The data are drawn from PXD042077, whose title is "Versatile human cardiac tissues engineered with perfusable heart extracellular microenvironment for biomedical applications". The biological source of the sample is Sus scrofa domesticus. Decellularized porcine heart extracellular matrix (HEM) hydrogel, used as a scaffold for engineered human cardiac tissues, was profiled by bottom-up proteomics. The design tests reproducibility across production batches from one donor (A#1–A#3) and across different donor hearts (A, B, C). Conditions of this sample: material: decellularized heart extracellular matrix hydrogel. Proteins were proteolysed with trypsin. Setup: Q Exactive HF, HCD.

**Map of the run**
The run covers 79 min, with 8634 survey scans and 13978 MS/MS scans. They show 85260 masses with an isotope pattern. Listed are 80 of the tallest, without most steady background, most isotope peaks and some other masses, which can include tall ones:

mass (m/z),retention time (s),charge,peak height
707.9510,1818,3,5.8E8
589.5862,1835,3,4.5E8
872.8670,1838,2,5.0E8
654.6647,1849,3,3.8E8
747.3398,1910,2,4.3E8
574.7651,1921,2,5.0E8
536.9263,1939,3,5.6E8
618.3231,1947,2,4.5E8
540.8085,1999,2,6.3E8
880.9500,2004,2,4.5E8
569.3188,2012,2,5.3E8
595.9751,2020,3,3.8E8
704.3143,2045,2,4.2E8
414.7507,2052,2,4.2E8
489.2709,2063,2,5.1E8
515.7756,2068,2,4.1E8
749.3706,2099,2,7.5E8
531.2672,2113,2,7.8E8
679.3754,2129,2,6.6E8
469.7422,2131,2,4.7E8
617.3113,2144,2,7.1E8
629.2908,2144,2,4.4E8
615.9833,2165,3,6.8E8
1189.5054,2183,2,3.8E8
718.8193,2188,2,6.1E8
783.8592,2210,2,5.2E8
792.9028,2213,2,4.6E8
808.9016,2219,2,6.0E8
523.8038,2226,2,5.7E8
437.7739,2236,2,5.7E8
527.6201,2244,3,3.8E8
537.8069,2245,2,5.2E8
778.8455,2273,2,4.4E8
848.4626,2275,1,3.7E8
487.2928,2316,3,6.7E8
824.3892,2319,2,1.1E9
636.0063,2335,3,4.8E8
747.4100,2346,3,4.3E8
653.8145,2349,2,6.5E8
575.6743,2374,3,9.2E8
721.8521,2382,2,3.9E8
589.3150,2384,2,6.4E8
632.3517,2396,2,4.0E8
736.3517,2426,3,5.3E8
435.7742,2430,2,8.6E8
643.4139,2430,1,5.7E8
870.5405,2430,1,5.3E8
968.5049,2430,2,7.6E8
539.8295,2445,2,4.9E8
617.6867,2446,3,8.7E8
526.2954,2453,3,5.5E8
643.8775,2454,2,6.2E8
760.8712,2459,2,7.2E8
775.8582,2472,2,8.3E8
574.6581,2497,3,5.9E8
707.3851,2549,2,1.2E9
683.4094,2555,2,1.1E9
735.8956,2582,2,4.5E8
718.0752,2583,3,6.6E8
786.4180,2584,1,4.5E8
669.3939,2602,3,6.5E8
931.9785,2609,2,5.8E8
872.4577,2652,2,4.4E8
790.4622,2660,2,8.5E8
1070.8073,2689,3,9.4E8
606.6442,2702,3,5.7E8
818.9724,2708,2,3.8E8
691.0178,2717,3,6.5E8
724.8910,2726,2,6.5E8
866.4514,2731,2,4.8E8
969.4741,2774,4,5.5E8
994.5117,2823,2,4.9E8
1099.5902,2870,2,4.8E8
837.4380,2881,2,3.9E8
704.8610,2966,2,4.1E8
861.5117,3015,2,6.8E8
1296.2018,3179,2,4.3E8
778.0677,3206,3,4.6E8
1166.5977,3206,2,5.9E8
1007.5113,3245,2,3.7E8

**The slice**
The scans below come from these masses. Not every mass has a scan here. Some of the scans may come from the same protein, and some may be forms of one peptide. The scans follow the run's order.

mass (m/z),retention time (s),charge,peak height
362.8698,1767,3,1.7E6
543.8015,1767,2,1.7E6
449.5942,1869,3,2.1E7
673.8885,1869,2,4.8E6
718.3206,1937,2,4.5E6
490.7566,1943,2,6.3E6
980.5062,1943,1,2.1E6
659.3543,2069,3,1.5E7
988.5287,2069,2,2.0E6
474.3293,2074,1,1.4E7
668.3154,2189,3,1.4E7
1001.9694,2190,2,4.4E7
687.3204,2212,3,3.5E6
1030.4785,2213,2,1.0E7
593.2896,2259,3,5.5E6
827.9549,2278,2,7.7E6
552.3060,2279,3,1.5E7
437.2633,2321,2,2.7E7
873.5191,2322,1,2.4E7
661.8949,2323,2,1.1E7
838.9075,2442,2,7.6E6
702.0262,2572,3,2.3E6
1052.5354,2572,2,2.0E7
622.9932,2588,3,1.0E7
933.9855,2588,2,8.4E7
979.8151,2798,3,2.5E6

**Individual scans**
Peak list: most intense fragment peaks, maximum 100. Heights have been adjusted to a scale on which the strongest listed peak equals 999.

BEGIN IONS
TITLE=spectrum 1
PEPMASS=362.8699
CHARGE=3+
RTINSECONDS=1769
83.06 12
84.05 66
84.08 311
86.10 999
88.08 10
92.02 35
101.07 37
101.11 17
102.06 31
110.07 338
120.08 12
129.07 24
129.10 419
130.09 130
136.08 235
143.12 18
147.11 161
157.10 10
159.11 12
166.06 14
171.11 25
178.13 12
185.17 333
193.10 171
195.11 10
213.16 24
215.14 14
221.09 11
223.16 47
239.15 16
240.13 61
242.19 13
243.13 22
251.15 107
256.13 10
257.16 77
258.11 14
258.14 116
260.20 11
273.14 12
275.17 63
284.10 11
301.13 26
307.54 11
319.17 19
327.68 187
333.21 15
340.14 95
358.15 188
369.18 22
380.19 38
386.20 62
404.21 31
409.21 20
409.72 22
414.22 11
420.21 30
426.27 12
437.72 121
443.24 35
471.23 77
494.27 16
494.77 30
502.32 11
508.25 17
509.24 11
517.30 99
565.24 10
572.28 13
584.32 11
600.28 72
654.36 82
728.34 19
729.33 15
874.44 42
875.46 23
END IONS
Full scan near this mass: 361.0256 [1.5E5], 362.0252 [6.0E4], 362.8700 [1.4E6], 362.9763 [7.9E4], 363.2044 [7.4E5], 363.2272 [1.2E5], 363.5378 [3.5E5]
Possible peptides: {"VIGYHLEQK": "almost certain, 99%"}
From: Titin (A0A8D0P1X1)
Marked peaks: 147.11 [y1], 275.17 [y2], 404.21 [y3], 517.30 [y4], 654.36 [y5], 327.68 [y5^2], 409.21 [y6^2], 874.44 [y7], 437.72 [y7^2], 494.27 [y8^2], 213.16 [b2], 129.10 [y1-H2O], 130.09 [y1-NH3], 257.16 [y2-H2O], 258.14 [y2-NH3], 386.20 [y3-H2O], 319.17 [y5-NH3^2], 185.17 [a2], 242.19 [a3], 143.12 [int(IG-CO)], 171.11 [int(IG)], 193.10 [int(GY-CO)], 215.14 [int(LE-CO)], 221.09 [int(GY)], 223.16 [int(HL-CO)], 243.13 [int(LE)], 251.15 [int(HL)], 258.11 [int(EQ)], 273.14 [int(YH-CO)], 301.13 [int(YH)], 358.15 [int(GYH)], 380.19 [int(HLE)], 414.22 [int(YHL)], 471.23 [int(IGYH)], 508.25 [int(HLEQ)], 84.05 [Imm-E-H2O], 84.08 [Imm-K-NH3], 86.10 [Imm-L/I], 101.07 [Imm-Q], 101.11 [Imm-K], 102.06 [Imm-E], 110.07 [Imm-H], 136.08 [Imm-Y]

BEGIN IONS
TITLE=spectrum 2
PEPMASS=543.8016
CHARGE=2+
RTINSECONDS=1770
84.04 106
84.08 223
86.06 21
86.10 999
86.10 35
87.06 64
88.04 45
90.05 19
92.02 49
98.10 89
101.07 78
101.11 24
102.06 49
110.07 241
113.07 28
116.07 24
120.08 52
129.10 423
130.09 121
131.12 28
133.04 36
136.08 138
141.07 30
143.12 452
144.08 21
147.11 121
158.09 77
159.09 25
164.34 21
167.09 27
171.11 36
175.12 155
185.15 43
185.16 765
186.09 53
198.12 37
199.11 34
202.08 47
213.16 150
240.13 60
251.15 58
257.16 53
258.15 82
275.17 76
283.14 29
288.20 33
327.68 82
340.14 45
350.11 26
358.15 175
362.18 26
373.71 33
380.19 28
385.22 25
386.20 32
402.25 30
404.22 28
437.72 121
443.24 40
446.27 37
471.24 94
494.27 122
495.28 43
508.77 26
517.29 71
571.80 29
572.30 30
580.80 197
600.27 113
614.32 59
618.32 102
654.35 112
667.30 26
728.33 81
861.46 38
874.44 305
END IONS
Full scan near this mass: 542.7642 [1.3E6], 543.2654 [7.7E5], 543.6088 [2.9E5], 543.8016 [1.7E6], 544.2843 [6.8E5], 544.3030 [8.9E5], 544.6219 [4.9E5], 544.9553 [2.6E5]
Same neutral mass as scan 1, in a different charge state and at about the same time. The peaks in common include that scan's y2, y3, y4, y5, y5^2, y7, y7^2 and y8^2.
Possible peptides: {"VIGYHLEQK": "almost certain, 99%"}
From: Titin (A0A8D0P1X1)
Marked peaks: 147.11 [y1], 275.17 [y2], 404.22 [y3], 517.29 [y4], 654.35 [y5], 327.68 [y5^2], 874.44 [y7], 437.72 [y7^2], 494.27 [y8^2], 213.16 [b2], 129.10 [y1-H2O], 130.09 [y1-NH3], 257.16 [y2-H2O], 258.15 [y2-NH3], 386.20 [y3-H2O], 185.16 [a2], 143.12 [int(IG-CO)], 171.11 [int(IG)], 251.15 [int(HL)], 358.15 [int(GYH)], 362.18 [int(HLE-H2O)], 380.19 [int(HLE)], 471.24 [int(IGYH)], 84.04 [Imm-E-H2O], 84.08 [Imm-K-NH3], 86.10 [Imm-L/I], 101.07 [Imm-Q], 101.11 [Imm-K], 102.06 [Imm-E], 110.07 [Imm-H], 136.08 [Imm-Y]

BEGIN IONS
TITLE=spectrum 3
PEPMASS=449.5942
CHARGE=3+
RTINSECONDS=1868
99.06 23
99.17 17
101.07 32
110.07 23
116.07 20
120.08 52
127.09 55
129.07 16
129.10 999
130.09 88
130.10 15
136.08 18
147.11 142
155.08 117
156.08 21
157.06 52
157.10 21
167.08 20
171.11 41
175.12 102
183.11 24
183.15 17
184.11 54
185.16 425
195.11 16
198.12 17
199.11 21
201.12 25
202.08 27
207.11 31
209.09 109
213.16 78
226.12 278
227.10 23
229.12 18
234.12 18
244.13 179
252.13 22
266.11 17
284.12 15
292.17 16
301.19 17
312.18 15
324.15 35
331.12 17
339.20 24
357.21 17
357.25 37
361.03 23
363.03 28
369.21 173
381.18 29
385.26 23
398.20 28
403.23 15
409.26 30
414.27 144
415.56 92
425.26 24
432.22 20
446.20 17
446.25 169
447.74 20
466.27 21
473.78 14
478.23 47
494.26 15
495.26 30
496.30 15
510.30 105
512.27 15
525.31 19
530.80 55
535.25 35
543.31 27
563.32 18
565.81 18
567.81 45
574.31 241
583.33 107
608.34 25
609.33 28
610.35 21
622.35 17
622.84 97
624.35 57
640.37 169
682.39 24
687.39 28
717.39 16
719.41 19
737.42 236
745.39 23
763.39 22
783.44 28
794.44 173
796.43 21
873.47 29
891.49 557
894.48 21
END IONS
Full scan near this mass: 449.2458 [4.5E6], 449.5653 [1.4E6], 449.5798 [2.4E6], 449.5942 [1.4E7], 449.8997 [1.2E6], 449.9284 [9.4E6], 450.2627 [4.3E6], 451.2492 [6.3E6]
Possible peptides: {"VLDKPGPPEGPLK": "almost certain, 99%"}
From: Titin (A0A8D0P1X1)
Marked peaks: 147.11 [y1], 357.25 [y3], 414.27 [y4], 543.31 [y5], 640.37 [y6], 737.42 [y7], 369.21 [y7^2], 794.44 [y8], 891.49 [y9], 446.25 [y9^2], 510.30 [y10^2], 567.81 [y11^2], 624.35 [y12^2], 213.16 [b2], 610.35 [b6], 129.10 [y1-H2O], 130.09 [y1-NH3], 525.31 [y5-H2O], 622.35 [y6-H2O], 719.41 [y7-H2O], 185.16 [a2], 127.09 [int(PG-CO)], 155.08 [int(PG)], 195.11 [int(PP)], 199.11 [int(PE-CO)], 201.12 [int(LD-CO)], 209.09 [int(PE-H2O)], 227.10 [int(PE)], 229.12 [int(LD)], 244.13 [int(DK)], 252.13 [int(PGP)], 266.11 [int(PEG-H2O)], 284.12 [int(PEG)], 324.15 [int(PPE)], 357.21 [int(LDK)], 381.18 [int(GPPE)], 398.20 [int(DKPG)], 494.26 [int(PEGPL)], 535.25 [int(PGPPEG)]

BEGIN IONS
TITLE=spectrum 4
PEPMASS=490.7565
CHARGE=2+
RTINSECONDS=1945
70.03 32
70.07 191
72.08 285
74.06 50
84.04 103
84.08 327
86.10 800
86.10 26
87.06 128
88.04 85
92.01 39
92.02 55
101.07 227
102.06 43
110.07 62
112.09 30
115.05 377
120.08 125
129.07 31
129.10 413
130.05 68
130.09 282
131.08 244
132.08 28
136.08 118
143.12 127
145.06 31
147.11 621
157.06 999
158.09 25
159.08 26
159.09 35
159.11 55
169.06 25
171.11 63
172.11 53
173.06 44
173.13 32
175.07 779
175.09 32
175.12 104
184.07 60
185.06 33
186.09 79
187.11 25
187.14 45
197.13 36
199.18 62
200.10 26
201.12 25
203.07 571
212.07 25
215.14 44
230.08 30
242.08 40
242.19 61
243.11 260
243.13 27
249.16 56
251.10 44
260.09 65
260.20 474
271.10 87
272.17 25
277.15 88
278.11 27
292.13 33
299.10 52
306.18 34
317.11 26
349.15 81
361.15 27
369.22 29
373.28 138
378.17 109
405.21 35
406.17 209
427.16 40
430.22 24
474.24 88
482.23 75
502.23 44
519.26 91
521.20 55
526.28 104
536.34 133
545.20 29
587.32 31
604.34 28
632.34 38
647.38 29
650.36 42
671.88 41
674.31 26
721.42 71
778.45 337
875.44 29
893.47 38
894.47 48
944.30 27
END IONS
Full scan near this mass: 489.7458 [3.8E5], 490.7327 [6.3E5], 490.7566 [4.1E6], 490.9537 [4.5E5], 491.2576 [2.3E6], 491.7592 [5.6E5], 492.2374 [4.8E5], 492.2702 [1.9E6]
Possible peptides: {"SDGGQYILK": "almost certain, 99%"}
From: Titin (A0A8D0P1X1)
Marked peaks: 147.11 [y1], 260.20 [y2], 373.28 [y3], 536.34 [y4], 721.42 [y6], 778.45 [y7], 893.47 [y8], 203.07 [b2], 260.09 [b3], 317.11 [b4], 129.10 [y1-H2O], 130.09 [y1-NH3], 242.19 [y2-H2O], 647.38 [y5-NH3], 185.06 [b2-H2O], 242.08 [b3-H2O], 299.10 [b4-H2O], 427.16 [b5-H2O], 175.07 [a2], 230.08 [int(DGG)], 243.11 [int(GGQ)], 349.15 [int(GQY)], 405.21 [int(QYI)], 406.17 [int(GGQY)], 84.04 [Imm-Q-NH3], 84.08 [Imm-K-NH3], 86.10 [Imm-L/I], 88.04 [Imm-D], 101.07 [Imm-Q], 136.08 [Imm-Y]

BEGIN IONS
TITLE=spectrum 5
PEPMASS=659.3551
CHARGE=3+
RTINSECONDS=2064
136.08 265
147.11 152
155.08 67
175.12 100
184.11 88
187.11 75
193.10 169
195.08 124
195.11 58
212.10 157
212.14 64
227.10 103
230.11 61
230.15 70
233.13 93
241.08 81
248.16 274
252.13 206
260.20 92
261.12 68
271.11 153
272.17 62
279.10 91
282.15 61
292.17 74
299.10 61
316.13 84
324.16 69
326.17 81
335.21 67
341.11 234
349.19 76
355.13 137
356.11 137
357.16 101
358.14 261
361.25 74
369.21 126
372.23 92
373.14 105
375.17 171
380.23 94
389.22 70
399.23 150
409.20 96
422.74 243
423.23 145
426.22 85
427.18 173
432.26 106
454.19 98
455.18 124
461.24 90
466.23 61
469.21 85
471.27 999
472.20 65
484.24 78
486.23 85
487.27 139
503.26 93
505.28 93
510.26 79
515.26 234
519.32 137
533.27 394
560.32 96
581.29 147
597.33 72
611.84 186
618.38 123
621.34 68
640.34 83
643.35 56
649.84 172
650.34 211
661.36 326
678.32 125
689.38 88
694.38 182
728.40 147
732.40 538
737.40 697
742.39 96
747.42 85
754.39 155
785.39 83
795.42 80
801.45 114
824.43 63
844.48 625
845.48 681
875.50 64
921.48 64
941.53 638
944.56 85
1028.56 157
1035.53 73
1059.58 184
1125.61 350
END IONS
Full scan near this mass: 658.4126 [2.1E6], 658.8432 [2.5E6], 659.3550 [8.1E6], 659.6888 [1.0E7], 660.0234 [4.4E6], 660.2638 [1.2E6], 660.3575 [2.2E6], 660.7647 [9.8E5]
Possible peptides: {"NPYKPPGPPSPPEVSAITK": "almost certain, 99%"}
From: Titin (A0A8D0P1X1)
Marked peaks: 147.11 [y1], 248.16 [y2], 361.25 [y3], 519.32 [y5], 618.38 [y6], 747.42 [y7], 844.48 [y8], 422.74 [y8^2], 941.53 [y9], 471.27 [y9^2], 1028.56 [y10], 1125.61 [y11], 611.84 [y12^2], 640.34 [y13^2], 737.40 [y15^2], 801.45 [y16^2], 621.34 [y18^3], 212.10 [b2], 375.17 [b3], 503.26 [b4], 252.13 [b4^2], 349.19 [b6^2], 754.39 [b7], 426.22 [b8^2], 1035.53 [b10], 230.15 [y2-H2O], 728.40 [y15-H2O^2], 195.08 [b2-NH3], 357.16 [b3-H2O], 358.14 [b3-NH3], 486.23 [b4-NH3], 184.11 [a2], 155.08 [int(PG)], 187.11 [int(VS)], 195.11 [int(PP)], 227.10 [int(PE)], 233.13 [int(PY-CO)], 261.12 [int(PY)], 282.15 [int(PPS)], 292.17 [int(YK)], 324.16 [int(PPE)], 326.17 [int(PEV)], 380.23 [int(KPPG)], 389.22 [int(PYK)], 484.24 [int(PEVSA)], 510.26 [int(PPEVS)], 533.27 [int(PPGPPS)], 581.29 [int(PPEVSA)], 136.08 [Imm-Y]

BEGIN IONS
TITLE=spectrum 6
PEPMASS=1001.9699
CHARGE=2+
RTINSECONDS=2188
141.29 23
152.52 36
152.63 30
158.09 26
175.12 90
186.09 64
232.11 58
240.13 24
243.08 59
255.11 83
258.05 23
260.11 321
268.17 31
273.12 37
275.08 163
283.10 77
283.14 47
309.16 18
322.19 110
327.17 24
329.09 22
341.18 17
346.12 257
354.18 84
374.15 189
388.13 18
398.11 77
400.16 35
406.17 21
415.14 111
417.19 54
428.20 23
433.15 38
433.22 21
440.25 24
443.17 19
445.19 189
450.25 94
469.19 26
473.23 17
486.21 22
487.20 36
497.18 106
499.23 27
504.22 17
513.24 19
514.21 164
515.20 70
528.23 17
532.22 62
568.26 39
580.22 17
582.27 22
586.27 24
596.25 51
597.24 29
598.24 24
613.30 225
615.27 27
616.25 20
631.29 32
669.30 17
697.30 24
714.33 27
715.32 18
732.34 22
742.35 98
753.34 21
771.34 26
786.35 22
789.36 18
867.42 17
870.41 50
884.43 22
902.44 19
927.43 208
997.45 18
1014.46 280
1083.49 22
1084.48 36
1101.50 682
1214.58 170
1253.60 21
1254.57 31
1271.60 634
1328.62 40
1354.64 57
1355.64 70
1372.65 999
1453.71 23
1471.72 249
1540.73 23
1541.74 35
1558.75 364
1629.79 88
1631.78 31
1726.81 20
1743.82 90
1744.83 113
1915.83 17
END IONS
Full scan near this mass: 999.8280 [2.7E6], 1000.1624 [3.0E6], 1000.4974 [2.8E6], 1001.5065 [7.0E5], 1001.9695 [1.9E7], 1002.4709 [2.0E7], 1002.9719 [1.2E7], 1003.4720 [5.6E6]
Possible peptides: {"VC(cam)NASVTGLSSGQEYQFR": "almost certain, 99%"}
From: Titin (A0A8D0P1X1)
Marked peaks: 175.12 [y1], 322.19 [y2], 450.25 [y3], 742.35 [y5], 870.41 [y6], 927.43 [y7], 1014.46 [y8], 1101.50 [y9], 1214.58 [y10], 1271.60 [y11], 1372.65 [y12], 1471.72 [y13], 1558.75 [y14], 1629.79 [y15], 1743.82 [y16], 260.11 [b2], 374.15 [b3], 445.19 [b4], 532.22 [b5], 631.29 [b6], 732.34 [b7], 789.36 [b8], 902.44 [b9], 158.09 [y1-NH3], 433.22 [y3-NH3], 1083.49 [y9-H2O], 1084.48 [y9-NH3], 1254.57 [y11-NH3], 1354.64 [y12-H2O], 1453.71 [y13-H2O], 1540.73 [y14-H2O], 1726.81 [y16-NH3], 514.21 [b5-H2O], 714.33 [b7-H2O], 771.34 [b8-H2O], 884.43 [b9-H2O], 232.11 [a2], 417.19 [a4], 504.22 [a5], 186.09 [int(NA)], 255.11 [int(NAS-H2O)], 273.12 [int(NAS)], 275.08 [int(C(cam)N)], 346.12 [int(C(cam)NA)], 433.15 [int(C(cam)NAS)], 1355.64 [y12-H2O isotope], 1541.74 [y14-H2O isotope], 1744.83 [y16 isotope]

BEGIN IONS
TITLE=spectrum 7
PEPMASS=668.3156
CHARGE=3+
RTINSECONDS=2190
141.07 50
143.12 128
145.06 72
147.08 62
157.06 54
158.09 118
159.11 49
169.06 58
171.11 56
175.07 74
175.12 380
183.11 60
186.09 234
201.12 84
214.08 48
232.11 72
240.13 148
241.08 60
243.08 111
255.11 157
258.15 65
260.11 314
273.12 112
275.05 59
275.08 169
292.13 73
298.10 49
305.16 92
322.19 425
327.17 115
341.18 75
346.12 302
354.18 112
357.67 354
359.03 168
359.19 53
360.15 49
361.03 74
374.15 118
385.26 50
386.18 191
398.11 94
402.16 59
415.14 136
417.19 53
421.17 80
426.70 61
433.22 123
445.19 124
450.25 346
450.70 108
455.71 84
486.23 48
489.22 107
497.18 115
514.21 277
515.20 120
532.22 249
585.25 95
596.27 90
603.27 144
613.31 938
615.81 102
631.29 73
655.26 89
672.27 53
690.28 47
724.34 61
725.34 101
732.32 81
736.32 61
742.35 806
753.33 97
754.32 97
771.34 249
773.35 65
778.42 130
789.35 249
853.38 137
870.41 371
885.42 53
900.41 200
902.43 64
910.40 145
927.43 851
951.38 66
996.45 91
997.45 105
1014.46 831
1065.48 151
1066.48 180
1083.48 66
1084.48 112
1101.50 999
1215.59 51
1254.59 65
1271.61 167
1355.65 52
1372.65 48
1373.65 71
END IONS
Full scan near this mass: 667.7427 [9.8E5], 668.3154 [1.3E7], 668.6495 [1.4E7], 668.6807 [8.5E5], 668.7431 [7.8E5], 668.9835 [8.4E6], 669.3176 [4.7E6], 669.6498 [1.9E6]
Same neutral mass as scan 6, at another charge and at about the same time. Recurring here: that scan's y2, y3, y5, y6, y7, y8, y9 and y12.
Possible peptides: {"VC(cam)NASVTGLSSGQEYQFR": "almost certain, 99%"}
From: Titin (A0A8D0P1X1)
Marked peaks: 175.12 [y1], 322.19 [y2], 450.25 [y3], 613.31 [y4], 742.35 [y5], 870.41 [y6], 927.43 [y7], 1014.46 [y8], 1101.50 [y9], 1372.65 [y12], 260.11 [b2], 374.15 [b3], 445.19 [b4], 532.22 [b5], 631.29 [b6], 789.35 [b8], 158.09 [y1-NH3], 305.16 [y2-NH3], 433.22 [y3-NH3], 724.34 [y5-H2O], 853.38 [y6-NH3], 426.70 [y6-H2O^2], 910.40 [y7-NH3], 455.71 [y7-NH3^2], 996.45 [y8-H2O], 997.45 [y8-NH3], 1083.48 [y9-H2O], 514.21 [b5-H2O], 771.34 [b8-H2O], 885.42 [b9-NH3], 232.11 [a2], 417.19 [a4], 143.12 [int(GL-CO)], 145.06 [int(SG)], 147.08 [int(SS-CO)], 157.06 [int(SS-H2O)], 171.11 [int(GL)], 175.07 [int(SS)], 183.11 [int(VT-H2O)], 186.09 [int(NA)], 201.12 [int(VT)], 240.13 [int(ASV-H2O)], 255.11 [int(NAS-H2O)], 258.15 [int(ASV)], 273.12 [int(NAS)], 275.08 [int(C(cam)N)], 292.13 [int(YQ)], 346.12 [int(C(cam)NA)], 359.19 [int(ASVT)], 360.15 [int(SSGQ)], 402.16 [int(SGQE)], 421.17 [int(QEY)], 1373.65 [y12 isotope]

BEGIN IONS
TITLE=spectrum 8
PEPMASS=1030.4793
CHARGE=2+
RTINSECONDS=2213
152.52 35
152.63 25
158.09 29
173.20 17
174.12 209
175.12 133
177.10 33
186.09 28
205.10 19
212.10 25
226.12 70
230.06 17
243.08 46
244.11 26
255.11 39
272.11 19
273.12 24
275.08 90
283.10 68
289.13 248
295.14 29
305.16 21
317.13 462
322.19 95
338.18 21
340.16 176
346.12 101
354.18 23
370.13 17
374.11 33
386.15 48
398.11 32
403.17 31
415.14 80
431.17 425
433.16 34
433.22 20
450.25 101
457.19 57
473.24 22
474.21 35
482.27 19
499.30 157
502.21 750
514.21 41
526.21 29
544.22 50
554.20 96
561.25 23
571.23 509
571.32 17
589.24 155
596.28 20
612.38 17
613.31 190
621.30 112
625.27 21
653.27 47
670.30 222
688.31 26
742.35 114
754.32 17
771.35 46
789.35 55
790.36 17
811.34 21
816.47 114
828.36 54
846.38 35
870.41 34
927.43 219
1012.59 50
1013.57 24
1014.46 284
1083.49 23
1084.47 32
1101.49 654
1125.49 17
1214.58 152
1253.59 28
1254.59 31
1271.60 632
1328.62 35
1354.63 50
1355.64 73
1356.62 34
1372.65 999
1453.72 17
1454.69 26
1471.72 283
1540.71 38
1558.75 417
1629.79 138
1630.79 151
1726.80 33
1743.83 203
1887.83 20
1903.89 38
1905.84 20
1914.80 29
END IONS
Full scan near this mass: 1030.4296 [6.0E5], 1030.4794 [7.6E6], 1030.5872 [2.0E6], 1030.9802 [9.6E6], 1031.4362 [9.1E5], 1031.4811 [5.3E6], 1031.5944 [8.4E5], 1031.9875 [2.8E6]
Compared with scan 6, the neutral mass is about 57.02 Da heavier. Recurring here: scan 6's y9, y10, y11, y12, y13, y14, y15 and y16. Shifted by that mass: that scan's b2 to 317.13, b3 to 431.17, b4 to 502.21, b5 to 589.24, b6 to 688.31.
Possible peptides: {"(cam)-VC(cam)NASVTGLSSGQEYQFR": "highly likely, 90%"}
From: Titin (A0A8D0P1X1)
Marked peaks: 175.12 [y1], 322.19 [y2], 450.25 [y3], 613.31 [y4], 742.35 [y5], 870.41 [y6], 927.43 [y7], 1014.46 [y8], 1101.49 [y9], 1214.58 [y10], 1271.60 [y11], 1372.65 [y12], 1471.72 [y13], 1558.75 [y14], 1629.79 [y15], 1743.83 [y16], 317.13 [b2], 431.17 [b3], 502.21 [b4], 589.24 [b5], 688.31 [b6], 789.35 [b7], 846.38 [b8], 158.09 [y1-NH3], 305.16 [y2-NH3], 433.22 [y3-NH3], 596.28 [y4-NH3], 1083.49 [y9-H2O], 1084.47 [y9-NH3], 1253.59 [y11-H2O], 1354.63 [y12-H2O], 1453.72 [y13-H2O], 1454.69 [y13-NH3], 1726.80 [y16-NH3], 571.23 [b5-H2O], 670.30 [b6-H2O], 771.35 [b7-H2O], 828.36 [b8-H2O], 289.13 [a2], 403.17 [a3], 474.21 [a4], 561.25 [a5], 186.09 [int(NA)], 255.11 [int(NAS-H2O)], 273.12 [int(NAS)], 275.08 [int(C(cam)N)], 346.12 [int(C(cam)NA)], 1254.59 [y11-H2O isotope], 1355.64 [y12-H2O isotope], 1630.79 [y15 isotope]

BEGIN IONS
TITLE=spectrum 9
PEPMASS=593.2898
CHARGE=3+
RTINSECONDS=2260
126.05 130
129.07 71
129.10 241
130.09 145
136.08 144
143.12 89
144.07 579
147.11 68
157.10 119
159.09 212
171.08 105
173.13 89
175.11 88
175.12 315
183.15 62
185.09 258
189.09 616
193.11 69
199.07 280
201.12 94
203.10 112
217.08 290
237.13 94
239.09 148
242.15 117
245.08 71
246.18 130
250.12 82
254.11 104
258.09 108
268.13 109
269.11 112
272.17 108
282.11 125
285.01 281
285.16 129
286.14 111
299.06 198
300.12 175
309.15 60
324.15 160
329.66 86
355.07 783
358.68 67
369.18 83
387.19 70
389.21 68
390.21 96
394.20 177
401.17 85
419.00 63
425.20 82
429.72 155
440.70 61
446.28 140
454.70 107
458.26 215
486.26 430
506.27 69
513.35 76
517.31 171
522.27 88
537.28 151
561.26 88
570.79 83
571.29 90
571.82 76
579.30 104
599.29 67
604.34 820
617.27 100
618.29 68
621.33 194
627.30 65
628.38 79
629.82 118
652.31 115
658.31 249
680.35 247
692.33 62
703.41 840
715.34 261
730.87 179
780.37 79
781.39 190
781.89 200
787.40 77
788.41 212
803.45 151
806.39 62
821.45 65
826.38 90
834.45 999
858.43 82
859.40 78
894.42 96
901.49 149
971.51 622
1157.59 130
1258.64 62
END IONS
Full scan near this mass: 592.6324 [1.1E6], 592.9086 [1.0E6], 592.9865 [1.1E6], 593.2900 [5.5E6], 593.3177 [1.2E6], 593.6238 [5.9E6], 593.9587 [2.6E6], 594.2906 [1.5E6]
Possible peptides: {"DTTTTTWHMVSATVAR": "almost certain, 99%"}
From: Titin (A0A8D0P1X1)
Marked peaks: 175.12 [y1], 446.28 [y4], 517.31 [y5], 604.34 [y6], 703.41 [y7], 834.45 [y8], 971.51 [y9], 486.26 [y9^2], 1157.59 [y10], 579.30 [y10^2], 1258.64 [y11], 629.82 [y11^2], 680.35 [y12^2], 730.87 [y13^2], 781.39 [y14^2], 217.08 [b2], 570.79 [y10-NH3^2], 199.07 [b2-H2O], 300.12 [b3-H2O], 401.17 [b4-H2O], 189.09 [a2], 173.13 [int(TV-CO)], 175.11 [int(TT-CO)], 185.09 [int(TT-H2O)], 201.12 [int(TV)], 203.10 [int(TT)], 269.11 [int(HM)], 324.15 [int(WH)], 425.20 [int(TWH)], 159.09 [Imm-W], 571.29 [y10-NH3^2 isotope], 781.89 [y14^2 isotope]

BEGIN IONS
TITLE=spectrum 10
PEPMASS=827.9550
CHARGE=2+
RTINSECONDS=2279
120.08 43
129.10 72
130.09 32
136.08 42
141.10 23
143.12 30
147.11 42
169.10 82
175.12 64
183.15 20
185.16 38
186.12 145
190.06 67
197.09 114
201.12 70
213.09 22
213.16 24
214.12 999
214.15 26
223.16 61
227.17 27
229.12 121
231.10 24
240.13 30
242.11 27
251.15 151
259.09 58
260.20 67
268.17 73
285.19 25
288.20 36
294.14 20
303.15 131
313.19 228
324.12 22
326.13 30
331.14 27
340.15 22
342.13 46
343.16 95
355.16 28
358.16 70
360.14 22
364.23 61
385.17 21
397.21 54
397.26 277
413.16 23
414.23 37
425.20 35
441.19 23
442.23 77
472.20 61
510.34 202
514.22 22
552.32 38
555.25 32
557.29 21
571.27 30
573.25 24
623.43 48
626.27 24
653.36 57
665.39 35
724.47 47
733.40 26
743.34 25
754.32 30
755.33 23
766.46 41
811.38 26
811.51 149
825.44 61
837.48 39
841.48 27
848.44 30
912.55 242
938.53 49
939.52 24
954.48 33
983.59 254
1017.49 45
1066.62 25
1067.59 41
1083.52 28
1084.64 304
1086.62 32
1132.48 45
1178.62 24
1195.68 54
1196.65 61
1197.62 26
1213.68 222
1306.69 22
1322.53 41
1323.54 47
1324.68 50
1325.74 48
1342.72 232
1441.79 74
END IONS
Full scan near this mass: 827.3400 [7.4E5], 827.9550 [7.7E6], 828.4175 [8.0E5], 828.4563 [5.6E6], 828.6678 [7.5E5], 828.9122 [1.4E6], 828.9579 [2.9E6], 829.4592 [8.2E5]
Possible peptides: {"VNVEETATSTILHIK": "almost certain, 99%"}
From: Titin (A0A8D0P1X1)
Marked peaks: 147.11 [y1], 260.20 [y2], 397.26 [y3], 510.34 [y4], 623.43 [y5], 724.47 [y6], 811.51 [y7], 912.55 [y8], 983.59 [y9], 1084.64 [y10], 1213.68 [y11], 1342.72 [y12], 1441.79 [y13], 214.12 [b2], 313.19 [b3], 442.23 [b4], 129.10 [y1-H2O], 130.09 [y1-NH3], 1195.68 [y11-H2O], 1196.65 [y11-NH3], 197.09 [b2-NH3], 425.20 [b4-NH3], 186.12 [a2], 285.19 [a3], 414.23 [a4], 201.12 [int(VE-CO)], 213.09 [int(ET-H2O)], 223.16 [int(LH-CO)], 227.17 [int(IL)], 229.12 [int(VE)], 231.10 [int(ET)], 251.15 [int(LH)], 259.09 [int(EE)], 340.15 [int(VEE-H2O)], 343.16 [int(NVE)], 358.16 [int(VEE)], 364.23 [int(ILH)], 472.20 [int(NVEE)]

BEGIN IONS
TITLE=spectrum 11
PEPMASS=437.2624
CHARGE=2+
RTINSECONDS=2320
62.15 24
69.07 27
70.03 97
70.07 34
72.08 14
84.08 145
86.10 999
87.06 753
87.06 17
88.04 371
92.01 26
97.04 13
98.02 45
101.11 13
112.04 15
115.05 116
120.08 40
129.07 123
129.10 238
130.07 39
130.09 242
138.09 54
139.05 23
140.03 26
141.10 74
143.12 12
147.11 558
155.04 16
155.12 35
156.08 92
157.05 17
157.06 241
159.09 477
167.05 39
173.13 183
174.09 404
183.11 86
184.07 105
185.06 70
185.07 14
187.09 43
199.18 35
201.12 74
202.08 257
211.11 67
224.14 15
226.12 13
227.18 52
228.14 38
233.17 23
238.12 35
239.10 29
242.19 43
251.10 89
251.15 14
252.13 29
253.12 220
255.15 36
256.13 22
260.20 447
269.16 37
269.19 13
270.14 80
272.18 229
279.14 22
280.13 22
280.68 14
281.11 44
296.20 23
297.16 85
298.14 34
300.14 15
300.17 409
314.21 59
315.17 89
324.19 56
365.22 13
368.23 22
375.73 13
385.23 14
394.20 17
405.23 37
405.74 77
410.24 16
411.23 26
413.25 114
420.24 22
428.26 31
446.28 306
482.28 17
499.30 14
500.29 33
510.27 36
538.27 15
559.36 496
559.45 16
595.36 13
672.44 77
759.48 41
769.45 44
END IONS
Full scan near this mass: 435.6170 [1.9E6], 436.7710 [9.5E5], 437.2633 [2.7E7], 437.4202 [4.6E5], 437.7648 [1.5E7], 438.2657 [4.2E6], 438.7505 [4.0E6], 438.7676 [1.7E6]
Possible peptides: {"NSILWIK": "almost certain, 99%"}
From: Titin (A0A8D0P1X1)
Marked peaks: 147.11 [y1], 260.20 [y2], 446.28 [y3], 559.36 [y4], 672.44 [y5], 759.48 [y6], 202.08 [b2], 315.17 [b3], 129.10 [y1-H2O], 130.09 [y1-NH3], 242.19 [y2-H2O], 184.07 [b2-H2O], 185.06 [b2-NH3], 297.16 [b3-H2O], 298.14 [b3-NH3], 410.24 [b4-H2O], 87.06 [a1], 174.09 [a2], 173.13 [int(SI-CO)], 183.11 [int(SI-H2O)], 199.18 [int(IL-CO)], 201.12 [int(SI)], 227.18 [int(IL)], 272.18 [int(LW-CO)], 296.20 [int(SIL-H2O)], 300.17 [int(LW)], 314.21 [int(SIL)], 413.25 [int(ILW)], 500.29 [int(SILW)], 84.08 [Imm-K-NH3], 86.10 [Imm-L/I], 101.11 [Imm-K], 159.09 [Imm-W], 185.07 [b2-H2O isotope]

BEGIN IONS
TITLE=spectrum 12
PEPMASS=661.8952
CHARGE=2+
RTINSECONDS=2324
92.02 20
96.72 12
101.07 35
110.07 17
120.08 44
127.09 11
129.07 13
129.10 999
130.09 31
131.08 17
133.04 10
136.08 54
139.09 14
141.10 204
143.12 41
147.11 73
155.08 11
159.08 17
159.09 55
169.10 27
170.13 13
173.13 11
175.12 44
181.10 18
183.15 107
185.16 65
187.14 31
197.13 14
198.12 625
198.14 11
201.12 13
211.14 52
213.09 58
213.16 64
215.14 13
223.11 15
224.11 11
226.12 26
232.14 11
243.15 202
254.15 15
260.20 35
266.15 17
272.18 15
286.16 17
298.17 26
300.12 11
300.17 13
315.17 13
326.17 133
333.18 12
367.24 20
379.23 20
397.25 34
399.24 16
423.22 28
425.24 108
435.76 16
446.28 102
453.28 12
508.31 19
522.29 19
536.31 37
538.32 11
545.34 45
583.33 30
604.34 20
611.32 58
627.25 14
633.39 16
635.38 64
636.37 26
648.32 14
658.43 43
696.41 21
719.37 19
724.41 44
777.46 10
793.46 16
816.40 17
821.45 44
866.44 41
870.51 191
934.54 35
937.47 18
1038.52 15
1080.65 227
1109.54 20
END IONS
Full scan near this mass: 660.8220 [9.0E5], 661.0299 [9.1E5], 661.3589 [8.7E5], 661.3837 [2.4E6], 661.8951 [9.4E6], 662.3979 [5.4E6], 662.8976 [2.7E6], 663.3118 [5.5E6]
Possible peptides: {"(cam)-GKPIPDIVWLK": "about even, 50%", "GK(cam)PIPDIVWLK": "less likely, 25%"}
The peaks do not settle the modification site.
From: Titin (A0A8D0P1X1), if the peptide is right
Marked peaks (top candidate): 147.11 [y1], 260.20 [y2], 446.28 [y3], 545.34 [y4], 658.43 [y5], 870.51 [y7], 435.76 [y7^2], 1080.65 [y9], 243.15 [b2], 453.28 [b4], 129.10 [y1-H2O], 130.09 [y1-NH3], 226.12 [b2-NH3], 326.17 [int(IPD)], 399.24 [int(IVW)], 423.22 [int(PIPD)], 425.24 [int(PDIV)], 536.31 [int(PIPDI)], 611.32 [int(PDIVW)], 635.38 [int(PIPDIV)], 724.41 [int(PDIVWL)], 159.09 [Imm-W]

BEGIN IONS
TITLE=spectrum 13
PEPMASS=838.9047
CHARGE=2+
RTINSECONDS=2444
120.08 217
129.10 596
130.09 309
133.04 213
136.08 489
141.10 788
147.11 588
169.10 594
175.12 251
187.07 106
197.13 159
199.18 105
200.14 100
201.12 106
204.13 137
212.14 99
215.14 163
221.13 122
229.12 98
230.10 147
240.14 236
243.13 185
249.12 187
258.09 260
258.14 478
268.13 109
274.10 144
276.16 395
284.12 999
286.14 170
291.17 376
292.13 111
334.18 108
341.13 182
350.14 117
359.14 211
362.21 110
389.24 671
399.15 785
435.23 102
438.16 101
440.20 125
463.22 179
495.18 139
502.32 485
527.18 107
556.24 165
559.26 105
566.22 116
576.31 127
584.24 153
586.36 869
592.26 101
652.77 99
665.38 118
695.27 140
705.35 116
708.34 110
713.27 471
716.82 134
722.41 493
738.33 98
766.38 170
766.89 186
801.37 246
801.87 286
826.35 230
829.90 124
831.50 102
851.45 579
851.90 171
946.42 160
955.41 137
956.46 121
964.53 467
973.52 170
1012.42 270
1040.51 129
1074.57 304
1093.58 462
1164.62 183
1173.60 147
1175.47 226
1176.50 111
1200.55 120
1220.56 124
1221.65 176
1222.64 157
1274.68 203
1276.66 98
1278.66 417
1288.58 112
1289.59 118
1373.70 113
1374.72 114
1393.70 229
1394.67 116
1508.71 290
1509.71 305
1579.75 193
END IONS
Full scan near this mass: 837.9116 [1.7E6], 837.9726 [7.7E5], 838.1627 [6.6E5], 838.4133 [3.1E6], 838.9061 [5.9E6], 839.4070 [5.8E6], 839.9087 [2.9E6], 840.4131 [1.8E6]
Possible peptides: {"PADDGGAEIEGYILEK": "almost certain, 99%"}
From: Titin (A0A8D0P1X1)
Marked peaks: 147.11 [y1], 276.16 [y2], 389.24 [y3], 502.32 [y4], 665.38 [y5], 722.41 [y6], 851.45 [y7], 964.53 [y8], 1093.58 [y9], 1164.62 [y10], 1278.66 [y12], 1393.70 [y13], 1508.71 [y14], 1579.75 [y15], 169.10 [b2], 284.12 [b3], 399.15 [b4], 584.24 [b7], 713.27 [b8], 826.35 [b9], 1012.42 [b11], 1288.58 [b13], 129.10 [y1-H2O], 130.09 [y1-NH3], 258.14 [y2-H2O], 438.16 [b5-H2O], 495.18 [b6-H2O], 566.22 [b7-H2O], 695.27 [b8-H2O], 141.10 [a2], 829.90 [parent-H2O^2], 187.07 [int(AD)], 215.14 [int(EI-CO)], 243.13 [int(EI)], 334.18 [int(GYI)], 350.14 [int(EGY)], 463.22 [int(IEGY)], 136.08 [Imm-Y], 1289.59 [b13 isotope], 1509.71 [y14 isotope]

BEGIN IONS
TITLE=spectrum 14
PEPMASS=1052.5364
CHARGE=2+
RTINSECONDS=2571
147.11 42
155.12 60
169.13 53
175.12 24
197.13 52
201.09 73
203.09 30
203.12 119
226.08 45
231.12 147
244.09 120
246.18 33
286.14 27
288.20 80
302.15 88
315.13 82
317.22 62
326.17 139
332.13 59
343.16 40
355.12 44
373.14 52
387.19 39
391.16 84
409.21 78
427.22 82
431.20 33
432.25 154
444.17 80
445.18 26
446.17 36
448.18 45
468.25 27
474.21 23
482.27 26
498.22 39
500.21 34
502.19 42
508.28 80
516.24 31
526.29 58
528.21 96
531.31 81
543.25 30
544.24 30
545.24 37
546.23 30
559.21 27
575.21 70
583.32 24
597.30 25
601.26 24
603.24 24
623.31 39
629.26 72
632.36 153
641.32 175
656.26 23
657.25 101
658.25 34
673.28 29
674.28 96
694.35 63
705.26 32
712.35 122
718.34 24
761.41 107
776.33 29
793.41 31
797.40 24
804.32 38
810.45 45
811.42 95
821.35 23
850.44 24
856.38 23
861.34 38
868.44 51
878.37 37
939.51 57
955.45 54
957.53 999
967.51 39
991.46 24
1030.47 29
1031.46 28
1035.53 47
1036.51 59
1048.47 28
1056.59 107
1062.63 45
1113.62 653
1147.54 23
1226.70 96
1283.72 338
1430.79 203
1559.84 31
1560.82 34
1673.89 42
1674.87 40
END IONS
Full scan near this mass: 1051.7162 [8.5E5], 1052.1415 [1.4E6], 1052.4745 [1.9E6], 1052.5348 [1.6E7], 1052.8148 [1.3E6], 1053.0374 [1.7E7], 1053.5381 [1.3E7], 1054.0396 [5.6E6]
Possible peptides: {"VMAENEFGIGVPVETVDAVK": "almost certain, 99%"}
From: Titin (A0A8D0P1X1)
Marked peaks: 147.11 [y1], 246.18 [y2], 317.22 [y3], 432.25 [y4], 531.31 [y5], 632.36 [y6], 761.41 [y7], 957.53 [y9], 1056.59 [y10], 1113.62 [y11], 1226.70 [y12], 1283.72 [y13], 1430.79 [y14], 1559.84 [y15], 231.12 [b2], 302.15 [b3], 545.24 [b5], 674.28 [b6], 821.35 [b7], 878.37 [b8], 991.46 [b9], 1048.47 [b10], 1147.54 [b11], 939.51 [y9-H2O], 528.21 [b5-NH3], 657.25 [b6-NH3], 804.32 [b7-NH3], 1030.47 [b10-H2O], 1031.46 [b10-NH3], 203.12 [a2], 169.13 [int(VP-CO)], 197.13 [int(VP)], 201.09 [int(AE)], 203.09 [int(MA)], 226.08 [int(EN-H2O)], 244.09 [int(EN)], 286.14 [int(VDA)], 315.13 [int(AEN)], 326.17 [int(PVE)], 332.13 [int(MAE)], 355.12 [int(ENE-H2O)], 373.14 [int(ENE)], 387.19 [int(TVDA)], 391.16 [int(NEF)], 444.17 [int(AENE)], 446.17 [int(MAEN)], 448.18 [int(NEFG)], 526.29 [int(PVETV)], 641.32 [int(PVETVD)]

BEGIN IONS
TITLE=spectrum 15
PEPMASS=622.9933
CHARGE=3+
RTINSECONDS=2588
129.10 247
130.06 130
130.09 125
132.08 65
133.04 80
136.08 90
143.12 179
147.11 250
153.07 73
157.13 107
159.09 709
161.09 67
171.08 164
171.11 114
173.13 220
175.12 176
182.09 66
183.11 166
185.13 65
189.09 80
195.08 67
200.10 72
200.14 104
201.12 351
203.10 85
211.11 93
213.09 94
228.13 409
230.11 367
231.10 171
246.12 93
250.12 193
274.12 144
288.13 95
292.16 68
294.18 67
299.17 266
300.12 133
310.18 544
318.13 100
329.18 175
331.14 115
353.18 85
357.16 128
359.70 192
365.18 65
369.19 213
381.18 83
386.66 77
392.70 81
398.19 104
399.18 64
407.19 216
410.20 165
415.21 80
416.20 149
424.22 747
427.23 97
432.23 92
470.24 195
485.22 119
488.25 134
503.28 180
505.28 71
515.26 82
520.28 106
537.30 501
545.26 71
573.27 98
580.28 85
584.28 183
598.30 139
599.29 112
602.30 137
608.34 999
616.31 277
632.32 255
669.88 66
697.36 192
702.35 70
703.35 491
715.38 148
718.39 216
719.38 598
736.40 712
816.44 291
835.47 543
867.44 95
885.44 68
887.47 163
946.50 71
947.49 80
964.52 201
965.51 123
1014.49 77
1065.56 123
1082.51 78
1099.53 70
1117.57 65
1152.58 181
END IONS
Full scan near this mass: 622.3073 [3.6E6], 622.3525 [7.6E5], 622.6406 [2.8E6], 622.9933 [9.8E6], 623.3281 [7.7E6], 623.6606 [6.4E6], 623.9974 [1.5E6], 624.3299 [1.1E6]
Possible peptides: {"LSWTQVSTEVQALNYK": "almost certain, 99%"}
From: Titin (A0A8D0P1X1)
Marked peaks: 147.11 [y1], 310.18 [y2], 424.22 [y3], 537.30 [y4], 608.34 [y5], 736.40 [y6], 835.47 [y7], 964.52 [y8], 1065.56 [y9], 1152.58 [y10], 201.12 [b2], 488.25 [b4], 616.31 [b5], 715.38 [b6], 129.10 [y1-H2O], 130.09 [y1-NH3], 292.16 [y2-H2O], 407.19 [y3-NH3], 520.28 [y4-NH3], 719.38 [y6-NH3], 946.50 [y8-H2O], 947.49 [y8-NH3], 183.11 [b2-H2O], 369.19 [b3-H2O], 470.24 [b4-H2O], 598.30 [b5-H2O], 697.36 [b6-H2O], 885.44 [b8-H2O], 1014.49 [b9-H2O], 173.13 [a2], 157.13 [int(AL-CO)], 161.09 [int(ST-CO)], 171.08 [int(ST-H2O)], 185.13 [int(AL)], 189.09 [int(ST)], 200.10 [int(QA)], 200.14 [int(QV-CO)], 203.10 [int(TE-CO)], 213.09 [int(TE-H2O)], 228.13 [int(QV)], 230.11 [int(TQ)], 231.10 [int(TE)], 246.12 [int(SW-CO)], 274.12 [int(SW)], 288.13 [int(WT)], 299.17 [int(VQA)], 300.12 [int(STE-H2O)], 318.13 [int(STE)], 329.18 [int(TQV)], 416.20 [int(WTQ)], 427.23 [int(QALN)], 515.26 [int(WTQV)], 136.08 [Imm-Y], 159.09 [Imm-W]

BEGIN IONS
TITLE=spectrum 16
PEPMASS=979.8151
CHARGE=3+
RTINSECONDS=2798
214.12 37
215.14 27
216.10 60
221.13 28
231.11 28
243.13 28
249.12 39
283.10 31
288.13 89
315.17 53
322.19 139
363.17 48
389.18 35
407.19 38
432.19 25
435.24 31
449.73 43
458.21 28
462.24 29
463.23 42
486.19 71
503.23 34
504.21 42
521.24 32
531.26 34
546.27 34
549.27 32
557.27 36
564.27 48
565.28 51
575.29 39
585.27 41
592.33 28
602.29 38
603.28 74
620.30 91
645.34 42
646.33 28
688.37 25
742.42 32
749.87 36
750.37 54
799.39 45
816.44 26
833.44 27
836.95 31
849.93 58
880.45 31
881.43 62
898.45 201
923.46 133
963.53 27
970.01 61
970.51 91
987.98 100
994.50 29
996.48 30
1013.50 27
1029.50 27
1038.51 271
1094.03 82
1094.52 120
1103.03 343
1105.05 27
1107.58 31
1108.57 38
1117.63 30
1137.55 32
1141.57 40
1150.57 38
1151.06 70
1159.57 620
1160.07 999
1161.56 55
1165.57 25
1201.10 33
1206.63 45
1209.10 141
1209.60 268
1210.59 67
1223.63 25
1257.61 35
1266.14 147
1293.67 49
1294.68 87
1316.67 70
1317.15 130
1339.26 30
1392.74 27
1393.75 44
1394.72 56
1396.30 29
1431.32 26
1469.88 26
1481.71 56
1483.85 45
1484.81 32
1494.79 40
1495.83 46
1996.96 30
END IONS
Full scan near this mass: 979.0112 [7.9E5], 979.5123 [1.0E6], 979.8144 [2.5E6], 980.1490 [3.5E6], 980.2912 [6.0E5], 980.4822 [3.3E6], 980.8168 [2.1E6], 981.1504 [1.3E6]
Possible peptides: {"ASFTNVLETEFTVSGLVEDQRYEFR": "almost certain, 99%"}
From: Titin (A0A8D0P1X1)
Marked peaks: 322.19 [y2], 898.45 [y6], 449.73 [y6^2], 749.87 [y12^2], 849.93 [y14^2], 923.46 [y15^2], 987.98 [y16^2], 1038.51 [y17^2], 1103.03 [y18^2], 1159.57 [y19^2], 1209.10 [y20^2], 1266.14 [y21^2], 407.19 [b4], 521.24 [b5], 620.30 [b6], 880.45 [y6-H2O], 881.43 [y6-NH3], 1481.71 [y12-NH3], 1029.50 [y17-H2O^2], 1094.03 [y18-H2O^2], 1094.52 [y18-NH3^2], 1150.57 [y19-H2O^2], 1151.06 [y19-NH3^2], 1257.61 [y21-NH3^2], 288.13 [b3-H2O], 389.18 [b4-H2O], 503.23 [b5-H2O], 504.21 [b5-NH3], 602.29 [b6-H2O], 603.28 [b6-NH3], 214.12 [int(NV)], 215.14 [int(LE-CO)], 216.10 [int(TN)], 221.13 [int(FT-CO)], 231.11 [int(FT-H2O)], 243.13 [int(LE)], 249.12 [int(FT)], 315.17 [int(TNV)], 363.17 [int(FTN)], 462.24 [int(FTNV)], 750.37 [y12^2 isotope], 1160.07 [y19^2 isotope], 1209.60 [y20^2 isotope]

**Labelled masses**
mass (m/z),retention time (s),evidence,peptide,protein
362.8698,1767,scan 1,VIGYHLEQK,Titin (A0A8D0P1X1)
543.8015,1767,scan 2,VIGYHLEQK,Titin (A0A8D0P1X1)
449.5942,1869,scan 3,VLDKPGPPEGPLK,Titin (A0A8D0P1X1)
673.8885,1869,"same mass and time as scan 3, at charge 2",VLDKPGPPEGPLK,Titin (A0A8D0P1X1)
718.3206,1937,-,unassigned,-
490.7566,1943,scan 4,SDGGQYILK,Titin (A0A8D0P1X1)
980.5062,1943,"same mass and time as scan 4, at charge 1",SDGGQYILK,Titin (A0A8D0P1X1)
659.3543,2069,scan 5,NPYKPPGPPSPPEVSAITK,Titin (A0A8D0P1X1)
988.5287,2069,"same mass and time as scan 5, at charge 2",NPYKPPGPPSPPEVSAITK,Titin (A0A8D0P1X1)
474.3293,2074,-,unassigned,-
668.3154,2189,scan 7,VC(cam)NASVTGLSSGQEYQFR,Titin (A0A8D0P1X1)
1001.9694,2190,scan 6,VC(cam)NASVTGLSSGQEYQFR,Titin (A0A8D0P1X1)
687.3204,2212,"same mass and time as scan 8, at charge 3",(cam)-VC(cam)NASVTGLSSGQEYQFR,Titin (A0A8D0P1X1)
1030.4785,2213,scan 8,(cam)-VC(cam)NASVTGLSSGQEYQFR,Titin (A0A8D0P1X1)
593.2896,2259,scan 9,DTTTTTWHMVSATVAR,Titin (A0A8D0P1X1)
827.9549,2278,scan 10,VNVEETATSTILHIK,Titin (A0A8D0P1X1)
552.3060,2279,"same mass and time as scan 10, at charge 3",VNVEETATSTILHIK,Titin (A0A8D0P1X1)
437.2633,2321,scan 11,NSILWIK,Titin (A0A8D0P1X1)
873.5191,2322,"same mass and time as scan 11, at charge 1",NSILWIK,Titin (A0A8D0P1X1)
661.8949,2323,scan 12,(cam)-GKPIPDIVWLK (only a guess),"Titin (A0A8D0P1X1), if the peptide is right"
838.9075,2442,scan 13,PADDGGAEIEGYILEK,Titin (A0A8D0P1X1)
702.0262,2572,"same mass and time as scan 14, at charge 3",VMAENEFGIGVPVETVDAVK,Titin (A0A8D0P1X1)
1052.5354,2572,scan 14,VMAENEFGIGVPVETVDAVK,Titin (A0A8D0P1X1)
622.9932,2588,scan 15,LSWTQVSTEVQALNYK,Titin (A0A8D0P1X1)
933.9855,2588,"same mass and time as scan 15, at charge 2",LSWTQVSTEVQALNYK,Titin (A0A8D0P1X1)
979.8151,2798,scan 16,ASFTNVLETEFTVSGLVEDQRYEFR,Titin (A0A8D0P1X1)

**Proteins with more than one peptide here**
- Scans 1, 2, 3, 4, 5, 6, 7, 8, 9, 10, 11, 13, 14, 15 and 16: 12 peptides of Titin (A0A8D0P1X1). These scans cover residues 17797-17816, 17875-17892, 17966-17980, 18054-18069, 18144-18152, 18155-18161, 18260-18284, 18382-18390, 18406-18418, 18455-18470, 18505-18523 and 18533-18548 of its 27034 residues. Scan 12 may belong here too.